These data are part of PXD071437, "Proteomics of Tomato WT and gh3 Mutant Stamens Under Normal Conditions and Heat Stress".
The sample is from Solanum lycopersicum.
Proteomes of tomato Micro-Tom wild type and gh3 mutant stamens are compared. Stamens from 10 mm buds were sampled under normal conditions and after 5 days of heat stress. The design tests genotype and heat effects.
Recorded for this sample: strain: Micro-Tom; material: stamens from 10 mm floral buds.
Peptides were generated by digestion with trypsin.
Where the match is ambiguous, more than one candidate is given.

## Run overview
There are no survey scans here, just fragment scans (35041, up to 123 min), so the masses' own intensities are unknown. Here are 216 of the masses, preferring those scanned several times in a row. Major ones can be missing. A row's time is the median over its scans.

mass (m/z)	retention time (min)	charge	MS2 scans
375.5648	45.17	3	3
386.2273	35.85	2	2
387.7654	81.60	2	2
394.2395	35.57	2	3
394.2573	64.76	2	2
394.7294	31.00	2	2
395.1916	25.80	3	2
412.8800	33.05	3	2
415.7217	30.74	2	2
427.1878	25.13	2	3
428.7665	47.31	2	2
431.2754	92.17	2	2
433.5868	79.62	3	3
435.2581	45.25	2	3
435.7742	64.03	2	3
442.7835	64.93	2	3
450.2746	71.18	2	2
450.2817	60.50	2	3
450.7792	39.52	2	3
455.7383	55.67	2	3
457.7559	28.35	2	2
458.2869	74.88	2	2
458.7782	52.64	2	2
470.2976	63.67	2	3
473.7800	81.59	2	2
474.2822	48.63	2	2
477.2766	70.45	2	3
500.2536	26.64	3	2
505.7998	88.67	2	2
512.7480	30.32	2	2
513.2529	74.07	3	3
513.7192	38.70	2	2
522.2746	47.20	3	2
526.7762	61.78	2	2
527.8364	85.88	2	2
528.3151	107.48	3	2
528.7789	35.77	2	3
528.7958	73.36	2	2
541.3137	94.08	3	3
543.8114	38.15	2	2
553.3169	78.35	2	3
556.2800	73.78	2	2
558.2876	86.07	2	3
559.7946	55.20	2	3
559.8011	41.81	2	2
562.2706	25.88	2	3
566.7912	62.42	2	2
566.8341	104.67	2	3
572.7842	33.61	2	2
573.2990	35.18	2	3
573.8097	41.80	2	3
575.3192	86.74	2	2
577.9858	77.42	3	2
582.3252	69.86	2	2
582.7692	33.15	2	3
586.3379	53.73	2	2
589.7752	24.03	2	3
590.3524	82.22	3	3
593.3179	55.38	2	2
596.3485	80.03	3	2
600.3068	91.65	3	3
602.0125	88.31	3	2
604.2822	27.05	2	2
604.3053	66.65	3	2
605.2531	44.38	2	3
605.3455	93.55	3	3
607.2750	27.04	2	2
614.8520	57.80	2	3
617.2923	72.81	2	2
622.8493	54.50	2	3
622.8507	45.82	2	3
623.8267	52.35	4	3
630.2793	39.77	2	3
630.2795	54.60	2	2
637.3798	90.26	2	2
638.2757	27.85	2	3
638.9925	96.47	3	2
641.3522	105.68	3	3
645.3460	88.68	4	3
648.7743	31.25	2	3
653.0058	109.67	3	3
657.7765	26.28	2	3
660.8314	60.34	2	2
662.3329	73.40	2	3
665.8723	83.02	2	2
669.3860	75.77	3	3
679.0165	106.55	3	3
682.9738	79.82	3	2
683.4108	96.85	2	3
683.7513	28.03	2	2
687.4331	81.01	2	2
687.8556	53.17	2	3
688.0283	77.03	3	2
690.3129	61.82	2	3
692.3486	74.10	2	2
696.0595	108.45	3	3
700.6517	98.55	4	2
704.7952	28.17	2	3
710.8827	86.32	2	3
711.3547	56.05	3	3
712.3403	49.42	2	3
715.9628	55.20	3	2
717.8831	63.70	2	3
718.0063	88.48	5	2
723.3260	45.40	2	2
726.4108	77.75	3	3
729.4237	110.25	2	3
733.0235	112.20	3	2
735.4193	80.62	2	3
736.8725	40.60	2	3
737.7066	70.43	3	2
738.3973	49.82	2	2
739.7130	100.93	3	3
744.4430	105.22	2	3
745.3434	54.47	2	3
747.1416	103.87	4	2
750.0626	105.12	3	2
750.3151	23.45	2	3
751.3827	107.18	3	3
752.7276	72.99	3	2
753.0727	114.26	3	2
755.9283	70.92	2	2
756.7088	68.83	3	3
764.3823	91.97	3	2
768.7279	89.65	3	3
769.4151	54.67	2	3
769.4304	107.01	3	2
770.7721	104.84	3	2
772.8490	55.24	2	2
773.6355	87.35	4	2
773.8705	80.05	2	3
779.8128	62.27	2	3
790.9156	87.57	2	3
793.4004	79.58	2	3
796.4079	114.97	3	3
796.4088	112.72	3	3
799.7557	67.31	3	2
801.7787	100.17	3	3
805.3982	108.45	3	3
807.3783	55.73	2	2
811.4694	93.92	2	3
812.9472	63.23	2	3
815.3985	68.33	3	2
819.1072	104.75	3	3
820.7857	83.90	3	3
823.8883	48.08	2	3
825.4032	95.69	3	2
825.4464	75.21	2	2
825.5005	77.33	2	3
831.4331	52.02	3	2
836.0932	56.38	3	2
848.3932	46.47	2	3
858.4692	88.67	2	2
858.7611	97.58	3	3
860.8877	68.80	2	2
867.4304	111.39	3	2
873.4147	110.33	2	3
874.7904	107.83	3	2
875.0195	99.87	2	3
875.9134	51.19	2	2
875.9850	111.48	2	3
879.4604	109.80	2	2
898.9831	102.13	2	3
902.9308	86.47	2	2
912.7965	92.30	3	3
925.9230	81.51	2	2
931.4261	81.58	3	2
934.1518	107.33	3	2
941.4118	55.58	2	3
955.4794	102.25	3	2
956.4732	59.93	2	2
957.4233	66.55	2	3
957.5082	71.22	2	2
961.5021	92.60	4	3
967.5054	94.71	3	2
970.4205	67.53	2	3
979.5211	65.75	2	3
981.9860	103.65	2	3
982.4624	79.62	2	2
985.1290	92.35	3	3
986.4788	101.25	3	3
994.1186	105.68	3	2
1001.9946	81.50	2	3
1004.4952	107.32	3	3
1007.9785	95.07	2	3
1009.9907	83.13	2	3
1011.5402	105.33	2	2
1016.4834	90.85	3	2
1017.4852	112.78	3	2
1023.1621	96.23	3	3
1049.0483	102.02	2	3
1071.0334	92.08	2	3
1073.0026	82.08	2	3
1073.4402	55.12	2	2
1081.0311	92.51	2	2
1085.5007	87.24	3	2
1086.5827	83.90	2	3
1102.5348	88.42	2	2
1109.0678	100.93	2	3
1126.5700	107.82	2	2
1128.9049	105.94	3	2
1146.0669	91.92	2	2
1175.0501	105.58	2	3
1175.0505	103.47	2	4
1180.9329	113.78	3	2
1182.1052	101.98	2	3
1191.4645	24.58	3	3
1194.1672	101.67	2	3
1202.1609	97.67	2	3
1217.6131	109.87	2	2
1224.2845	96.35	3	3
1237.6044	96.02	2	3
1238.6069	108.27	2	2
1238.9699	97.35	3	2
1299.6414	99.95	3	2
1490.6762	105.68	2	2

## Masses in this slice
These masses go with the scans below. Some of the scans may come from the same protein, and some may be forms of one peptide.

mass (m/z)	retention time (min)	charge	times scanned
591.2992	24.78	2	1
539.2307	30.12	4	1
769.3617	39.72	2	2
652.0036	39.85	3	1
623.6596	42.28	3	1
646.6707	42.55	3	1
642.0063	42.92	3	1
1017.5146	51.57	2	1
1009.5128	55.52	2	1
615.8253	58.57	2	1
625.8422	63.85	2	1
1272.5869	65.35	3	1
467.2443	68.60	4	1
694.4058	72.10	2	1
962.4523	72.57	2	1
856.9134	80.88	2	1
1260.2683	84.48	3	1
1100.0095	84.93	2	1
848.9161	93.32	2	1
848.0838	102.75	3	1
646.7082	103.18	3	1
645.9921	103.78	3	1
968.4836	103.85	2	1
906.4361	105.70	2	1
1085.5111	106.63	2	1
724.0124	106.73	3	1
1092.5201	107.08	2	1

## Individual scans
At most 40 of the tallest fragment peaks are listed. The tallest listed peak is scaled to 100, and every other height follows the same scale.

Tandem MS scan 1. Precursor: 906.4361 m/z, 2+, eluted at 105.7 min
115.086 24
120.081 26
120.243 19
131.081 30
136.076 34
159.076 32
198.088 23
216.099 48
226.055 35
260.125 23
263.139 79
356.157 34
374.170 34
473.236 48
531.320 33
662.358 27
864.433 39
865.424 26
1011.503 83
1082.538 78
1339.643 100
Annotation:
ion	m/z
y_5	531.320
y_6	662.358
y_8	864.433
y_9	1011.503
y_10	1082.538
y_12	1339.643
b_2	159.076
b_3	260.125
b_4	374.170
b_5	473.236
b_4-H2O	356.157
a_2	131.081
internal-TN-H2O	198.088
internal-TN	216.099
imm(F)	120.081
First choice: SATNVEQAFMAMAAEIK
Reliability: almost certain

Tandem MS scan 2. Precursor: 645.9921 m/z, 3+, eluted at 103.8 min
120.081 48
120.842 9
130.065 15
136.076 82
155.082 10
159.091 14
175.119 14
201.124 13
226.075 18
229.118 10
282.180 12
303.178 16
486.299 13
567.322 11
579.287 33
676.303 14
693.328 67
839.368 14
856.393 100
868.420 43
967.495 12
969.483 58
Annotation:
ion	m/z
y_1	175.119
y_2	303.178
y_4	579.287
y_5	693.328
y_6	856.393
y_7	969.483
b_2	229.118
b_6	567.322
b_8	868.420
b_9	967.495
y_5-NH3	676.303
y_6-NH3	839.368
a_2	201.124
internal-GP	155.082
internal-PIA	282.180
imm(F)	120.081
imm(Y)	136.076
imm(W)	159.091
First choice: VEGPIAWDVLYNFEQR
Reliability: almost certain

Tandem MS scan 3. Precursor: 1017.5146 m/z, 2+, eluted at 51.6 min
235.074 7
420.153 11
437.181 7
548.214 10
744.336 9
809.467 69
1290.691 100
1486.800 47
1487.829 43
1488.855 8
Annotation:
ion	m/z
y_7	809.467
y_12	1290.691
y_14	1486.800
b_2	235.074
b_4	420.153
b_5	548.214
b_7	744.336
First choice: SM(+15.99)ANQPVPNAAQPPNVNIR
Reliability: highly likely

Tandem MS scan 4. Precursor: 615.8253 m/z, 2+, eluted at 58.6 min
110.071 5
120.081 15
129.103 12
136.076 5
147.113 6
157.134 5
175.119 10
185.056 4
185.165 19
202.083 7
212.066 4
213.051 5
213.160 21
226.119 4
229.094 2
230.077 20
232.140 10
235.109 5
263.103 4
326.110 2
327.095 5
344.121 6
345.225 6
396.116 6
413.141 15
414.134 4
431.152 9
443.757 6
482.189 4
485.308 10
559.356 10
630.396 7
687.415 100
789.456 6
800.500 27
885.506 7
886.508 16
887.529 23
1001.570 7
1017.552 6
Annotation:
ion	m/z
y_1	175.119
y_2	232.140
y_3	345.225
y_5	559.356
y_6	630.396
y_7	687.415
y_8	800.500
y_9	887.529
y_10	1001.570
b_2	230.077
b_3	344.121
b_4	431.152
b_2-H2O	212.066
b_2-NH3	213.051
b_3-H2O	326.110
b_3-NH3	327.095
b_4-H2O	413.141
a_2	202.083
internal-NN	229.094
First choice: DNNSIGATLIGR
Reliability: almost certain

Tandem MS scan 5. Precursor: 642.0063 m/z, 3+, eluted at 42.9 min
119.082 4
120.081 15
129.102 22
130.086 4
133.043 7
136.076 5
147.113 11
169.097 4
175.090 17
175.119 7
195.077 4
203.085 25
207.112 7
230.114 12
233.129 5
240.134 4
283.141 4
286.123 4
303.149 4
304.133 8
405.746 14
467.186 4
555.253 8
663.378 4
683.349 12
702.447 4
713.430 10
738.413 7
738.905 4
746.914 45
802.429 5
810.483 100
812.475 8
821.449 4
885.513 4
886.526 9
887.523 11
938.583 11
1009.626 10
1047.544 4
Annotation:
ion	m/z
y_1	175.119
y_6	713.430
y_7	810.483
y_7^2+	405.746
y_8	938.583
y_14^2+	746.914
b_2	203.085
b_3	304.133
y_15-NH3^2+	802.429
b_3-H2O	286.123
a_2	175.090
internal-PA	169.097
internal-TQ	230.114
internal-PASNNA	555.253
First choice: MATQPASNNAKPPTVQIR
Reliability: highly likely

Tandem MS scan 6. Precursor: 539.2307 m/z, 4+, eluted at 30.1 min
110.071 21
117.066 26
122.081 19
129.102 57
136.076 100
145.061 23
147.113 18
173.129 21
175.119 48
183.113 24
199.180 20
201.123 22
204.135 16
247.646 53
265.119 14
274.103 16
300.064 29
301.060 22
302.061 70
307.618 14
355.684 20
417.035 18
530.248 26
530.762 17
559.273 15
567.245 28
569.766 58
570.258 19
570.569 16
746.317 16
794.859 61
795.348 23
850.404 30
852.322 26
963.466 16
Annotation:
ion	m/z
y_1	175.119
y_3^2+	247.646
y_5^2+	355.684
y_9^2+	569.766
y_12^2+	746.317
y_13^2+	794.859
y_13^3+	530.248
b_2	145.061
b_3	274.103
a_2	117.066
imm(H)	110.071
imm(Y)	136.076
First choice: SGEYEPSHEPESDTDYRR
Reliability: highly likely

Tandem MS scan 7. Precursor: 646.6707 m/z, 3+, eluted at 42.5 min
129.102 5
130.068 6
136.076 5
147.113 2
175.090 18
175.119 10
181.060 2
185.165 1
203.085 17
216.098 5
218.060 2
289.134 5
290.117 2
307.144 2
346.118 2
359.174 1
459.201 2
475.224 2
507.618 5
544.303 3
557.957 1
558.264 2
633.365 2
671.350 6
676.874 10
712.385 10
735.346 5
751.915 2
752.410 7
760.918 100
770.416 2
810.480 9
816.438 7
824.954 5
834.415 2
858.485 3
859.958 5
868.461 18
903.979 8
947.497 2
Annotation:
ion	m/z
y_1	175.119
y_7	810.480
y_11^2+	633.365
y_12^2+	676.874
y_13^2+	712.385
y_14^2+	760.918
y_15^2+	824.954
y_16^2+	868.461
y_17^2+	903.979
b_2	203.085
b_3	290.117
y_14-H2O^2+	751.915
y_14-NH3^2+	752.410
y_15-NH3^2+	816.438
y_16-NH3^2+	859.958
a_2	175.090
internal-SQ	216.098
First choice: MASQPASNNARPPTVQIR
Reliability: almost certain

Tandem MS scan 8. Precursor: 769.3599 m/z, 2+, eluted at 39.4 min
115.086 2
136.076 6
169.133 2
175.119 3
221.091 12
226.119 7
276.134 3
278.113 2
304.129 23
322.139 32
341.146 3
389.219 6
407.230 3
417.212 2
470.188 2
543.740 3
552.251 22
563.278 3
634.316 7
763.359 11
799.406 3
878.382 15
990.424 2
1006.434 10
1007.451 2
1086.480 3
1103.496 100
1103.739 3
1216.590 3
Annotation:
ion	m/z
y_1	175.119
y_5	563.278
y_6	634.316
y_7	763.359
y_8	878.382
y_9	1006.434
y_10	1103.496
y_10^2+	552.251
y_11	1216.590
b_2	221.091
b_3	322.139
y_10-NH3	1086.480
y_10-NH3^2+	543.740
b_3-H2O	304.129
b_4-H2O	417.212
internal-PQ	226.119
internal-PQD	341.146
internal-PQDE	470.188
imm(Y)	136.076
First choice: YGTLPQDEASETAR
Reliability: almost certain

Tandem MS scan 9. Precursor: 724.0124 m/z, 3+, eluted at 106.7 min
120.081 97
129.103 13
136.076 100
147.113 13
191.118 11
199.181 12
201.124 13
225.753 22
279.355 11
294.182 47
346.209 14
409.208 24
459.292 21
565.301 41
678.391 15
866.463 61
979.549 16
Annotation:
ion	m/z
y_1	147.113
y_2	294.182
y_3	409.208
y_5	565.301
y_6	678.391
y_8	866.463
y_9	979.549
y_1-H2O	129.103
a_2	191.118
internal-IS	201.124
imm(F)	120.081
imm(Y)	136.076
First choice: FADDSYLESYISTIGVDFK
Reliability: highly likely

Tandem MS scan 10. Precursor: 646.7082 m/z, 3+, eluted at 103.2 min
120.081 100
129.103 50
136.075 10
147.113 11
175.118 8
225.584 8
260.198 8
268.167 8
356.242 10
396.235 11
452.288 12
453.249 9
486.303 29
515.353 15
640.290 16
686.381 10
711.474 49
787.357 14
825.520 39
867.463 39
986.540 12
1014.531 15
Annotation:
ion	m/z
y_1	147.113
y_2	260.198
y_5	515.353
y_7	711.474
y_7^2+	356.242
y_8	825.520
b_8	867.463
b_9	1014.531
y_1-H2O	129.103
b_5-H2O^2+	268.167
internal-PVAAL	452.288
imm(F)	120.081
First choice: KVPDLAENFVNPVAALLK
Reliability: highly likely

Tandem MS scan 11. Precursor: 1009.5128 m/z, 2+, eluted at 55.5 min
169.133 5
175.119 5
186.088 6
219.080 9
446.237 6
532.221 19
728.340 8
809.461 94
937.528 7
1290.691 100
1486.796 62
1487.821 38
Relative to scan 3, the neutral mass is about 16.00 Da lighter. Shared peaks include that scan's y_7, y_12 and y_14. Shifted by that mass: scan 3's b_5 to 532.221, b_7 to 728.340.
Annotation:
ion	m/z
y_1	175.119
y_7	809.461
y_8	937.528
y_12	1290.691
y_14	1486.796
b_2	219.080
b_5	532.221
b_7	728.340
internal-AN	186.088
First choice: SMANQPVPNAAQPPNVNIR
Reliability: highly likely

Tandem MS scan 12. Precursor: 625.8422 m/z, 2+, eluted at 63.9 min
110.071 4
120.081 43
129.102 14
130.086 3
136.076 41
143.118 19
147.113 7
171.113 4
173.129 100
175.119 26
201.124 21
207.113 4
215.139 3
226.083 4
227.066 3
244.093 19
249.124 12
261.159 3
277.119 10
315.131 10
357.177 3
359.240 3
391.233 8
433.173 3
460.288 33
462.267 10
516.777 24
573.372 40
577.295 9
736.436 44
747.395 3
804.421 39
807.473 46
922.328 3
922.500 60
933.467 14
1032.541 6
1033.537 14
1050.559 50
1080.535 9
Annotation:
ion	m/z
y_1	175.119
y_3	359.240
y_4	460.288
y_5	573.372
y_6	736.436
y_7	807.473
y_8	922.500
y_9	1050.559
b_2	201.124
y_9-H2O	1032.541
y_9-NH3	1033.537
y_9-H2O^2+	516.777
a_2	173.129
internal-IT	215.139
internal-QD	244.093
internal-QDA	315.131
internal-IQD	357.177
imm(Y)	136.076
First choice: SIQDAYITAIR
Reliability: almost certain
Further peaks fit a co-eluting peptide: GIFEGGLDSTVR (2+, m/z 625.82): b_2 171.113, y_4 462.267, y_5 577.295, y_7 747.395, y_8 804.421, y_9 933.467, y_10 1080.535

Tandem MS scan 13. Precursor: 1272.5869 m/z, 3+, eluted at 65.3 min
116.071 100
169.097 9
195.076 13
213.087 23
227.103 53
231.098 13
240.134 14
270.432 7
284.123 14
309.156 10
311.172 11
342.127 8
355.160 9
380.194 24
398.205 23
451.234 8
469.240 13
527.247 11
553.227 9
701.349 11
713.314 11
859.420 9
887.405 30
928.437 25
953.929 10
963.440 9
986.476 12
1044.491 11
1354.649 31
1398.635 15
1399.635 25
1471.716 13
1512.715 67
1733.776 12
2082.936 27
Annotation:
ion	m/z
y_1	116.071
y_18	1733.776
b_5	398.205
b_6	469.240
b_15	1399.635
b_16	1512.715
b_22	2082.936
y_2-H2O	227.103
b_4-H2O	309.156
b_5-H2O	380.194
b_6-H2O	451.234
internal-AP	169.097
internal-ET-H2O	213.087
internal-ET	231.098
internal-APA	240.134
internal-PAD	284.123
internal-APAA	311.172
internal-PADA	355.160
internal-PAAASE	527.247
First choice: SAPAAASEGESKPSELPADASEPSSASGLTGEVSSVETEP
Reliability: about even

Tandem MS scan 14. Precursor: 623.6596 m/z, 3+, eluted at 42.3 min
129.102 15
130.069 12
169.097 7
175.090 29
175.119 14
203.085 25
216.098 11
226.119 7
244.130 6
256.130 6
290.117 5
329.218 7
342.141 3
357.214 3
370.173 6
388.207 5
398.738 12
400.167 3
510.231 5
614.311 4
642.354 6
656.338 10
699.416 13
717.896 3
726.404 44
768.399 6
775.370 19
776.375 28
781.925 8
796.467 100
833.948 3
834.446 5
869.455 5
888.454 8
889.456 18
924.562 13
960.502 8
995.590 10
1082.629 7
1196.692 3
Annotation:
ion	m/z
y_1	175.119
y_6	699.416
y_7	796.467
y_7^2+	398.738
y_8	924.562
y_10	1082.629
y_12^2+	642.354
y_14^2+	726.404
y_16^2+	833.948
b_2	203.085
b_3	290.117
y_14-NH3^2+	717.896
y_15-NH3^2+	781.925
b_4-H2O	400.167
a_2	175.090
internal-PA	169.097
internal-SQ	216.098
internal-QP	226.119
internal-PAS	256.130
internal-PASN	370.173
y_16^2+ isotope	834.446
First choice: MASQPASNSAKPPTVNIR
Reliability: almost certain
Further peaks fit a co-eluting peptide: VSGLIGEANTQR (2+, m/z 622.83): b_3 244.130, b_4 357.214, y_7 775.370, y_8 888.454

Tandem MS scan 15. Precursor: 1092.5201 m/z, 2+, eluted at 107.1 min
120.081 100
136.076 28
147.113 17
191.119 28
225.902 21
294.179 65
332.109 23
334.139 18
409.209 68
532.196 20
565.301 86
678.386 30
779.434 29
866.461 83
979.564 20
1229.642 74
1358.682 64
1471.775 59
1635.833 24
Annotation:
ion	m/z
y_1	147.113
y_2	294.179
y_3	409.209
y_5	565.301
y_6	678.386
y_7	779.434
y_8	866.461
y_9	979.564
y_11	1229.642
y_12	1358.682
y_13	1471.775
b_3	334.139
b_5-H2O	532.196
a_2	191.119
internal-DDT	332.109
imm(F)	120.081
imm(Y)	136.076
First choice: FADDTYLESYISTIGVDFK
Reliability: almost certain

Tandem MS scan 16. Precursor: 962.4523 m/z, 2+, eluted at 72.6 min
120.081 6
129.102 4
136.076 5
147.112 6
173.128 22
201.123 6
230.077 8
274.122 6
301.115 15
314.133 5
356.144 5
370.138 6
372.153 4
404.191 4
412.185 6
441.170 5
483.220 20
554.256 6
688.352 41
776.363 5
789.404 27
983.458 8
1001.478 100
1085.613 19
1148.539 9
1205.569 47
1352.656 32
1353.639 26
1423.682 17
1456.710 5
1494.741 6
Annotation:
ion	m/z
y_1	147.112
y_6	688.352
y_7	789.404
y_9	1001.478
y_10	1148.539
y_11	1205.569
y_12	1352.656
y_13	1423.682
b_2	201.123
b_9	776.363
y_1-H2O	129.102
y_9-H2O	983.458
b_5-H2O	412.185
b_6-H2O	483.220
b_7-H2O	554.256
a_2	173.128
internal-DGG	230.077
internal-DGGA	301.115
internal-PDT	314.133
internal-PEE	356.144
imm(F)	120.081
First choice: SIDGGAAFGFPDTPEESVK
Reliability: almost certain

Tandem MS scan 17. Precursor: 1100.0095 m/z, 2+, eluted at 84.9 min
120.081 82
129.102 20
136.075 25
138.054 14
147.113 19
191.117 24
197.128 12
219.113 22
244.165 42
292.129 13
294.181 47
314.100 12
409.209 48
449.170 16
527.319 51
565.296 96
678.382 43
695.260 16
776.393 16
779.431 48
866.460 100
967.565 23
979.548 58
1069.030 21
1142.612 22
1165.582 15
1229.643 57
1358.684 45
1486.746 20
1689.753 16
Annotation:
ion	m/z
y_1	147.113
y_2	294.181
y_3	409.209
y_5	565.296
y_6	678.382
y_7	779.431
y_8	866.460
y_9	979.548
y_10	1142.612
y_11	1229.643
y_12	1358.684
y_13	1486.746
b_2	219.113
b_4	449.170
y_1-H2O	129.102
a_2	191.117
internal-YQ	292.129
imm(F)	120.081
imm(Y)	136.075
First choice: FADDTYQESYISTIGVDFK
Reliability: almost certain

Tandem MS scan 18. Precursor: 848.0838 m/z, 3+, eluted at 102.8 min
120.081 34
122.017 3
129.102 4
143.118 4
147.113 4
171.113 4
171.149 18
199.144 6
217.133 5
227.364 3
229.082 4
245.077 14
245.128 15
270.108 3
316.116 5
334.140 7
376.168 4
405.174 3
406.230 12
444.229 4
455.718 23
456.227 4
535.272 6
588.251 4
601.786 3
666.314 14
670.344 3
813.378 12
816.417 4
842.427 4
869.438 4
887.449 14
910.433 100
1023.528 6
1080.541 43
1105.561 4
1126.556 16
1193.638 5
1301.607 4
Annotation:
ion	m/z
y_1	147.113
y_4	406.230
y_5	535.272
y_6	666.314
y_7	813.378
y_8	910.433
y_8^2+	455.718
y_9	1023.528
y_10	1080.541
y_11	1193.638
b_2	199.144
b_8	816.417
b_9	887.449
b_11	1105.561
y_1-H2O	129.102
b_7-H2O	670.344
b_9-H2O	869.438
a_2	171.149
internal-IG-CO	143.118
internal-IG	171.113
internal-PF-CO	217.133
internal-DE	245.077
internal-PF	245.128
internal-ADE	316.116
internal-FAD	334.140
internal-PFM	376.168
imm(F)	120.081
First choice: VVSTETAQAFADEIGIPFMETSAK
Reliability: almost certain

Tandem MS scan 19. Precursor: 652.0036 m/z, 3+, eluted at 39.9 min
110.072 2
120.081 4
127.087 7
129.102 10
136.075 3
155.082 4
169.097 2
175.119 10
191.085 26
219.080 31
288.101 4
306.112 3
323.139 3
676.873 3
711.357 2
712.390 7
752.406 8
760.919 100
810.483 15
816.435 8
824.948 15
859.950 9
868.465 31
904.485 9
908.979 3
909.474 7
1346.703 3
Against scan 7, this peptide measures about 16.00 Da heavier. Recurring here: that scan's y_1, y_7, y_12^2+, y_13^2+, y_14^2+, y_15^2+ and y_16^2+. Shifted by that mass: scan 7's b_2 to 219.080, b_3 to 306.112.
Annotation:
ion	m/z
y_1	175.119
y_7	810.483
y_12^2+	676.873
y_13^2+	712.390
y_14^2+	760.919
y_15^2+	824.948
y_16^2+	868.465
b_2	219.080
b_3	306.112
y_14-NH3^2+	752.406
y_15-NH3^2+	816.435
y_16-NH3^2+	859.950
b_2-CH4SO	155.082
b_3-H2O	288.101
a_2	191.085
internal-PA	169.097
First choice: M(+15.99)ASQPASNNARPPTVQIR
Reliability: highly likely

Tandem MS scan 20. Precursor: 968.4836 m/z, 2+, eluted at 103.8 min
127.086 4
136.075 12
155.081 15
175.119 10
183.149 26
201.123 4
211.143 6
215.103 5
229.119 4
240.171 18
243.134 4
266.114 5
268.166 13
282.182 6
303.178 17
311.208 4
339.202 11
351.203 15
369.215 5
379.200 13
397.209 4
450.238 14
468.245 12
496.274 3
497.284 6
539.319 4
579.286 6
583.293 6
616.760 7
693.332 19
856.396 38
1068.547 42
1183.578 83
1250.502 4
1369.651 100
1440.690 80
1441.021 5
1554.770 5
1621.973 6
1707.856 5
The same neutral mass as scan 2, in a different charge state and at about the same time. The peaks in common include scan 2's b_2, y_1, y_2, y_4, y_5 and y_6.
Annotation:
ion	m/z
y_1	175.119
y_2	303.178
y_4	579.286
y_5	693.332
y_6	856.396
y_8	1068.547
y_9	1183.578
y_10	1369.651
y_11	1440.690
y_14	1707.856
b_2	229.119
b_5	496.274
y_9-H2O^2+	583.293
a_2	201.123
internal-GP-CO	127.086
internal-GP	155.081
internal-PI-CO	183.149
internal-PI	211.143
internal-DV	215.103
internal-GPI	268.166
internal-PIA	282.182
internal-GPIA	339.202
internal-EGPI	397.209
imm(Y)	136.075
First choice: VEGPIAWDVLYNFEQR
Reliability: almost certain

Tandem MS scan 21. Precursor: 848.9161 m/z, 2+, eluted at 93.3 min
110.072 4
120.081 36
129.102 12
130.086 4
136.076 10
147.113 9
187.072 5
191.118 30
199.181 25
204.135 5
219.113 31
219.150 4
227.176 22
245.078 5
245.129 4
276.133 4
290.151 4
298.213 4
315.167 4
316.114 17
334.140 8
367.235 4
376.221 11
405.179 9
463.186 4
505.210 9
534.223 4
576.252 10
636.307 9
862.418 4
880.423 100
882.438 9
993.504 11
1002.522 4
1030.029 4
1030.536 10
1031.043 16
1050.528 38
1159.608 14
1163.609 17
Annotation:
ion	m/z
y_1	147.113
y_4	376.221
y_6	636.307
y_8	880.423
y_9	993.504
y_10	1050.528
y_11	1163.609
b_2	219.113
b_3	290.151
b_4	405.179
b_5	534.223
y_1-H2O	129.102
y_1-NH3	130.086
y_8-H2O	862.418
a_2	191.118
internal-AD	187.072
internal-DE	245.078
internal-PF	245.129
internal-ADE	316.114
internal-FAD	334.140
internal-FADE	463.186
internal-PFME	505.210
internal-PFMEA	576.252
imm(F)	120.081
First choice: AFADEIGIPFMEASAK
Reliability: almost certain

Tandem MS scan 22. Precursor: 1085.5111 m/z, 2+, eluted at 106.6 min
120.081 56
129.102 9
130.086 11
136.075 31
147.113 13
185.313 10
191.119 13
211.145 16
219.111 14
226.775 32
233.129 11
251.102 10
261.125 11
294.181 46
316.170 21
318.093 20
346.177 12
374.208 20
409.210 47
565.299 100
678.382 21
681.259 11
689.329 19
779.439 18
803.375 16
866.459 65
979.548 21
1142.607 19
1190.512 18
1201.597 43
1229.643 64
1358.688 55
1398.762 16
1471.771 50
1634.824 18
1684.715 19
Same neutral mass as scan 9, in a different charge state and at about the same time. Shared peaks include scan 9's y_1, y_2, y_3, y_5, y_6, y_8 and y_9.
Annotation:
ion	m/z
y_1	147.113
y_2	294.181
y_3	409.210
y_5	565.299
y_6	678.382
y_7	779.439
y_8	866.459
y_9	979.548
y_10	1142.607
y_11	1229.643
y_12	1358.688
y_13	1471.771
y_14	1634.824
b_2	219.111
y_1-H2O	129.102
y_1-NH3	130.086
b_6-H2O	681.259
a_2	191.119
internal-SY	251.102
internal-DDS	318.093
imm(F)	120.081
imm(Y)	136.075
First choice: FADDSYLESYISTIGVDFK
Reliability: almost certain

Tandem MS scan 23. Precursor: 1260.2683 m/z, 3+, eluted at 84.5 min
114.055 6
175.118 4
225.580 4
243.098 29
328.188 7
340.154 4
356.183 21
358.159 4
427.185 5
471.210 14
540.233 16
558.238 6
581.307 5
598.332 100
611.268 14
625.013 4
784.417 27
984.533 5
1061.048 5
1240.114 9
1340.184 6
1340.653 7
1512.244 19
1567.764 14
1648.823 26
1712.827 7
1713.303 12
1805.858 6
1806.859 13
Annotation:
ion	m/z
y_1	175.118
y_5	598.332
y_6	784.417
y_8	984.533
y_14	1648.823
b_1	114.055
b_2	243.098
b_3	356.183
b_4	471.210
b_5	558.238
y_5-NH3	581.307
b_5-H2O	540.233
b_6-H2O	611.268
a_3	328.188
internal-EID-H2O	340.154
internal-EID	358.159
First choice: (+42.01)-AEIDSAQSQETVTQETQNKPMTTSFSIWPPTQR
Reliability: highly likely

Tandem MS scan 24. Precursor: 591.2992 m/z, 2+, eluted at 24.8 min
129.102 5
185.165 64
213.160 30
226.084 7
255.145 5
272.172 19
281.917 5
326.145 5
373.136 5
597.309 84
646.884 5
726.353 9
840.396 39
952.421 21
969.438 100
Annotation:
ion	m/z
y_2	272.172
y_5	597.309
y_6	726.353
y_7	840.396
y_8	969.438
b_2	213.160
y_2-NH3	255.145
y_8-NH3	952.421
a_2	185.165
internal-PNN	326.145
internal-ENE	373.136
First choice: VIENEPNNPR
Reliability: almost certain

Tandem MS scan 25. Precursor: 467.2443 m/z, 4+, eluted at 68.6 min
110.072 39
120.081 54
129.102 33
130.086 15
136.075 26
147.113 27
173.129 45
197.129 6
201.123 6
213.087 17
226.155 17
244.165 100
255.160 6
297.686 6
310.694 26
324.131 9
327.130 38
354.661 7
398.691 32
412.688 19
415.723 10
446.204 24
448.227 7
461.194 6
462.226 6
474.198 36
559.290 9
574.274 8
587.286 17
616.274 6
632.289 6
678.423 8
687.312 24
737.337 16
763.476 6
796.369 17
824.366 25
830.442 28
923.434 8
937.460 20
Annotation:
ion	m/z
y_1	147.113
y_2	244.165
y_7	830.442
y_7^2+	415.723
b_8	923.434
b_8^2+	462.226
y_1-H2O	129.102
y_1-NH3	130.086
y_2-H2O	226.155
internal-HDA	324.131
internal-PDN	327.130
internal-PDNF	474.198
internal-PDNFI	587.286
imm(H)	110.072
imm(F)	120.081
imm(Y)	136.075
First choice: VSLYHDAHIPDNFIPK
Reliability: highly likely

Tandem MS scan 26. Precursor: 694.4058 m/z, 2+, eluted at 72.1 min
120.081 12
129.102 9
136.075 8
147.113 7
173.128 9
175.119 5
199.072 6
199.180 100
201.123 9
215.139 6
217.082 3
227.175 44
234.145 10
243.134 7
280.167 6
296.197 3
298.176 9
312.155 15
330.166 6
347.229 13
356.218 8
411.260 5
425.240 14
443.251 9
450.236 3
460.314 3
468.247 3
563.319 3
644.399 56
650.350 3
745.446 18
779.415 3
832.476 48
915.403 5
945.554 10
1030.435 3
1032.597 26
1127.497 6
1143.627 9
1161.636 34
Annotation:
ion	m/z
y_1	147.113
y_2	234.145
y_3	347.229
y_4	460.314
y_6	644.399
y_7	745.446
y_8	832.476
y_9	945.554
y_10	1032.597
y_11	1161.636
b_2	227.175
b_3	356.218
b_4	443.251
y_1-H2O	129.102
y_11-H2O	1143.627
b_4-H2O	425.240
a_2	199.180
internal-SL-CO	173.128
internal-ES-H2O	199.072
internal-SL	201.123
internal-IE-CO	215.139
internal-ES	217.082
internal-IE	243.134
internal-PSI-H2O	280.167
internal-PSI	298.176
internal-IES-H2O	312.155
internal-IES	330.166
internal-PSIL	411.260
First choice: LIESLSTPSILSK
Reliability: almost certain

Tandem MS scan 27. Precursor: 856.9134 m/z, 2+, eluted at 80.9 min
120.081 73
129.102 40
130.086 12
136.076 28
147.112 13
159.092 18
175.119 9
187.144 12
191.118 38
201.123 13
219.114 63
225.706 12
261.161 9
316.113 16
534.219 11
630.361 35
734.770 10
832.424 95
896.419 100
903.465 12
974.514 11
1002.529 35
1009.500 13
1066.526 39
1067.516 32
Relative to scan 21, the neutral mass is about 15.99 Da heavier. Recurring here: that scan's b_2, b_5 and y_1. Moved by the same mass: scan 21's y_8 to 896.419, y_9 to 1009.500, y_10 to 1066.526.
Annotation:
ion	m/z
y_1	147.112
y_8	896.419
y_9	1009.500
y_10	1066.526
b_2	219.114
b_5	534.219
y_1-H2O	129.102
y_1-NH3	130.086
y_2-NH3	201.123
y_8-CH4SO	832.424
y_10-CH4SO	1002.529
a_2	191.118
internal-ADE	316.113
imm(F)	120.081
First choice: AFADEIGIPFM(+15.99)EASAK
Reliability: highly likely

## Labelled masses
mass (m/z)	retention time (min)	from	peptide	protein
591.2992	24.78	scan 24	VIENEPNNPR	Phospholipase D (A0A3Q7FSS0)
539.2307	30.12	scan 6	SGEYEPSHEPESDTDYRR	Phospholipase D (A0A3Q7FSS0)
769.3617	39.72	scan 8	YGTLPQDEASETAR	MAF1
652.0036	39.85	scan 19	M(+15.99)ASQPASNNARPPTVQIR	a variant or close relative of Uncharacterized protein (A0A3Q7GNI1)
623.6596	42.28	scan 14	MASQPASNSAKPPTVNIR	Uncharacterized protein (A0A3Q7GNI1)
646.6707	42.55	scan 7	MASQPASNNARPPTVQIR	a variant or close relative of Uncharacterized protein (A0A3Q7GNI1)
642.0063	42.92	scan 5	MATQPASNNAKPPTVQIR	a variant or close relative of Uncharacterized protein (A0A3Q7GNI1)
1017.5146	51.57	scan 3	SM(+15.99)ANQPVPNAAQPPNVNIR	a variant or close relative of Uncharacterized protein (A0A3Q7GNI1)
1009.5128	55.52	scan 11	SMANQPVPNAAQPPNVNIR	a variant or close relative of Uncharacterized protein (A0A3Q7GNI1)
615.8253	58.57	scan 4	DNNSIGATLIGR	Phospholipase D (A0A3Q7FSS0)
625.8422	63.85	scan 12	SIQDAYITAIR	Phospholipase D (A0A3Q7FSS0)
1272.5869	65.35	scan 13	SAPAAASEGESKPSELPADASEPSSASGLTGEVSSVETEP (uncertain)	MAF1, if the peptide is right
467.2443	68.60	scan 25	VSLYHDAHIPDNFIPK	Phospholipase D (A0A3Q7FSS0)
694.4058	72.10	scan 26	LIESLSTPSILSK	MAF1
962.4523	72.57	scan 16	SIDGGAAFGFPDTPEESVK	Phospholipase D (A0A3Q7FSS0)
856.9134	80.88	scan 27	AFADEIGIPFM(+15.99)EASAK	a variant or close relative of Uncharacterized protein (A0A3Q7GNI1)
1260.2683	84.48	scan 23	(+42.01)-AEIDSAQSQETVTQETQNKPMTTSFSIWPPTQR	MAF1
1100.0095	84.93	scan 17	FADDTYQESYISTIGVDFK	a variant or close relative of Uncharacterized protein (A0A3Q7GNI1)
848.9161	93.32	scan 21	AFADEIGIPFMEASAK	a variant or close relative of Uncharacterized protein (A0A3Q7GNI1)
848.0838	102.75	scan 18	VVSTETAQAFADEIGIPFMETSAK	a variant or close relative of Uncharacterized protein (A0A3Q7GNI1)
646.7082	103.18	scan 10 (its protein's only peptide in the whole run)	KVPDLAENFVNPVAALLK	AP-1 complex subunit gamma (A0A3Q7G3B6) (rests on one peptide)
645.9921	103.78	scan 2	VEGPIAWDVLYNFEQR	Phospholipase D (A0A3Q7FSS0)
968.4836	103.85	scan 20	VEGPIAWDVLYNFEQR	Phospholipase D (A0A3Q7FSS0)
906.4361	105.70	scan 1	SATNVEQAFMAMAAEIK	a variant or close relative of Uncharacterized protein (A0A3Q7GNI1)
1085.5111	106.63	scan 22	FADDSYLESYISTIGVDFK	a variant or close relative of Uncharacterized protein (A0A3Q7GNI1)
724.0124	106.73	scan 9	FADDSYLESYISTIGVDFK	a variant or close relative of Uncharacterized protein (A0A3Q7GNI1)
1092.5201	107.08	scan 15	FADDTYLESYISTIGVDFK	Uncharacterized protein (A0A3Q7GNI1)

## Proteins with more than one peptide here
- Scans 1, 3, 5, 7, 9, 11, 14, 15, 17, 18, 19, 21, 22 and 27: 10 peptides of Uncharacterized protein (LOC101252882, A0A3Q7GNI1) or of its close relatives.
- Scans 2, 4, 6, 12, 16, 20, 24 and 25: 7 peptides of Phospholipase D (LOC101253987, A0A3Q7FSS0). These scans cover residues 65-74, 96-107, 181-196, 410-425, 467-485, 499-509 and 630-647 of its 811 residues.
- Scans 8, 23 and 26: 3 peptides of MFP1 attachment factor 1 (MAF1, Q9M7N6). These scans cover residues 2-34, 43-55 and 57-70 of its 152 residues. Scan 13 may belong here too.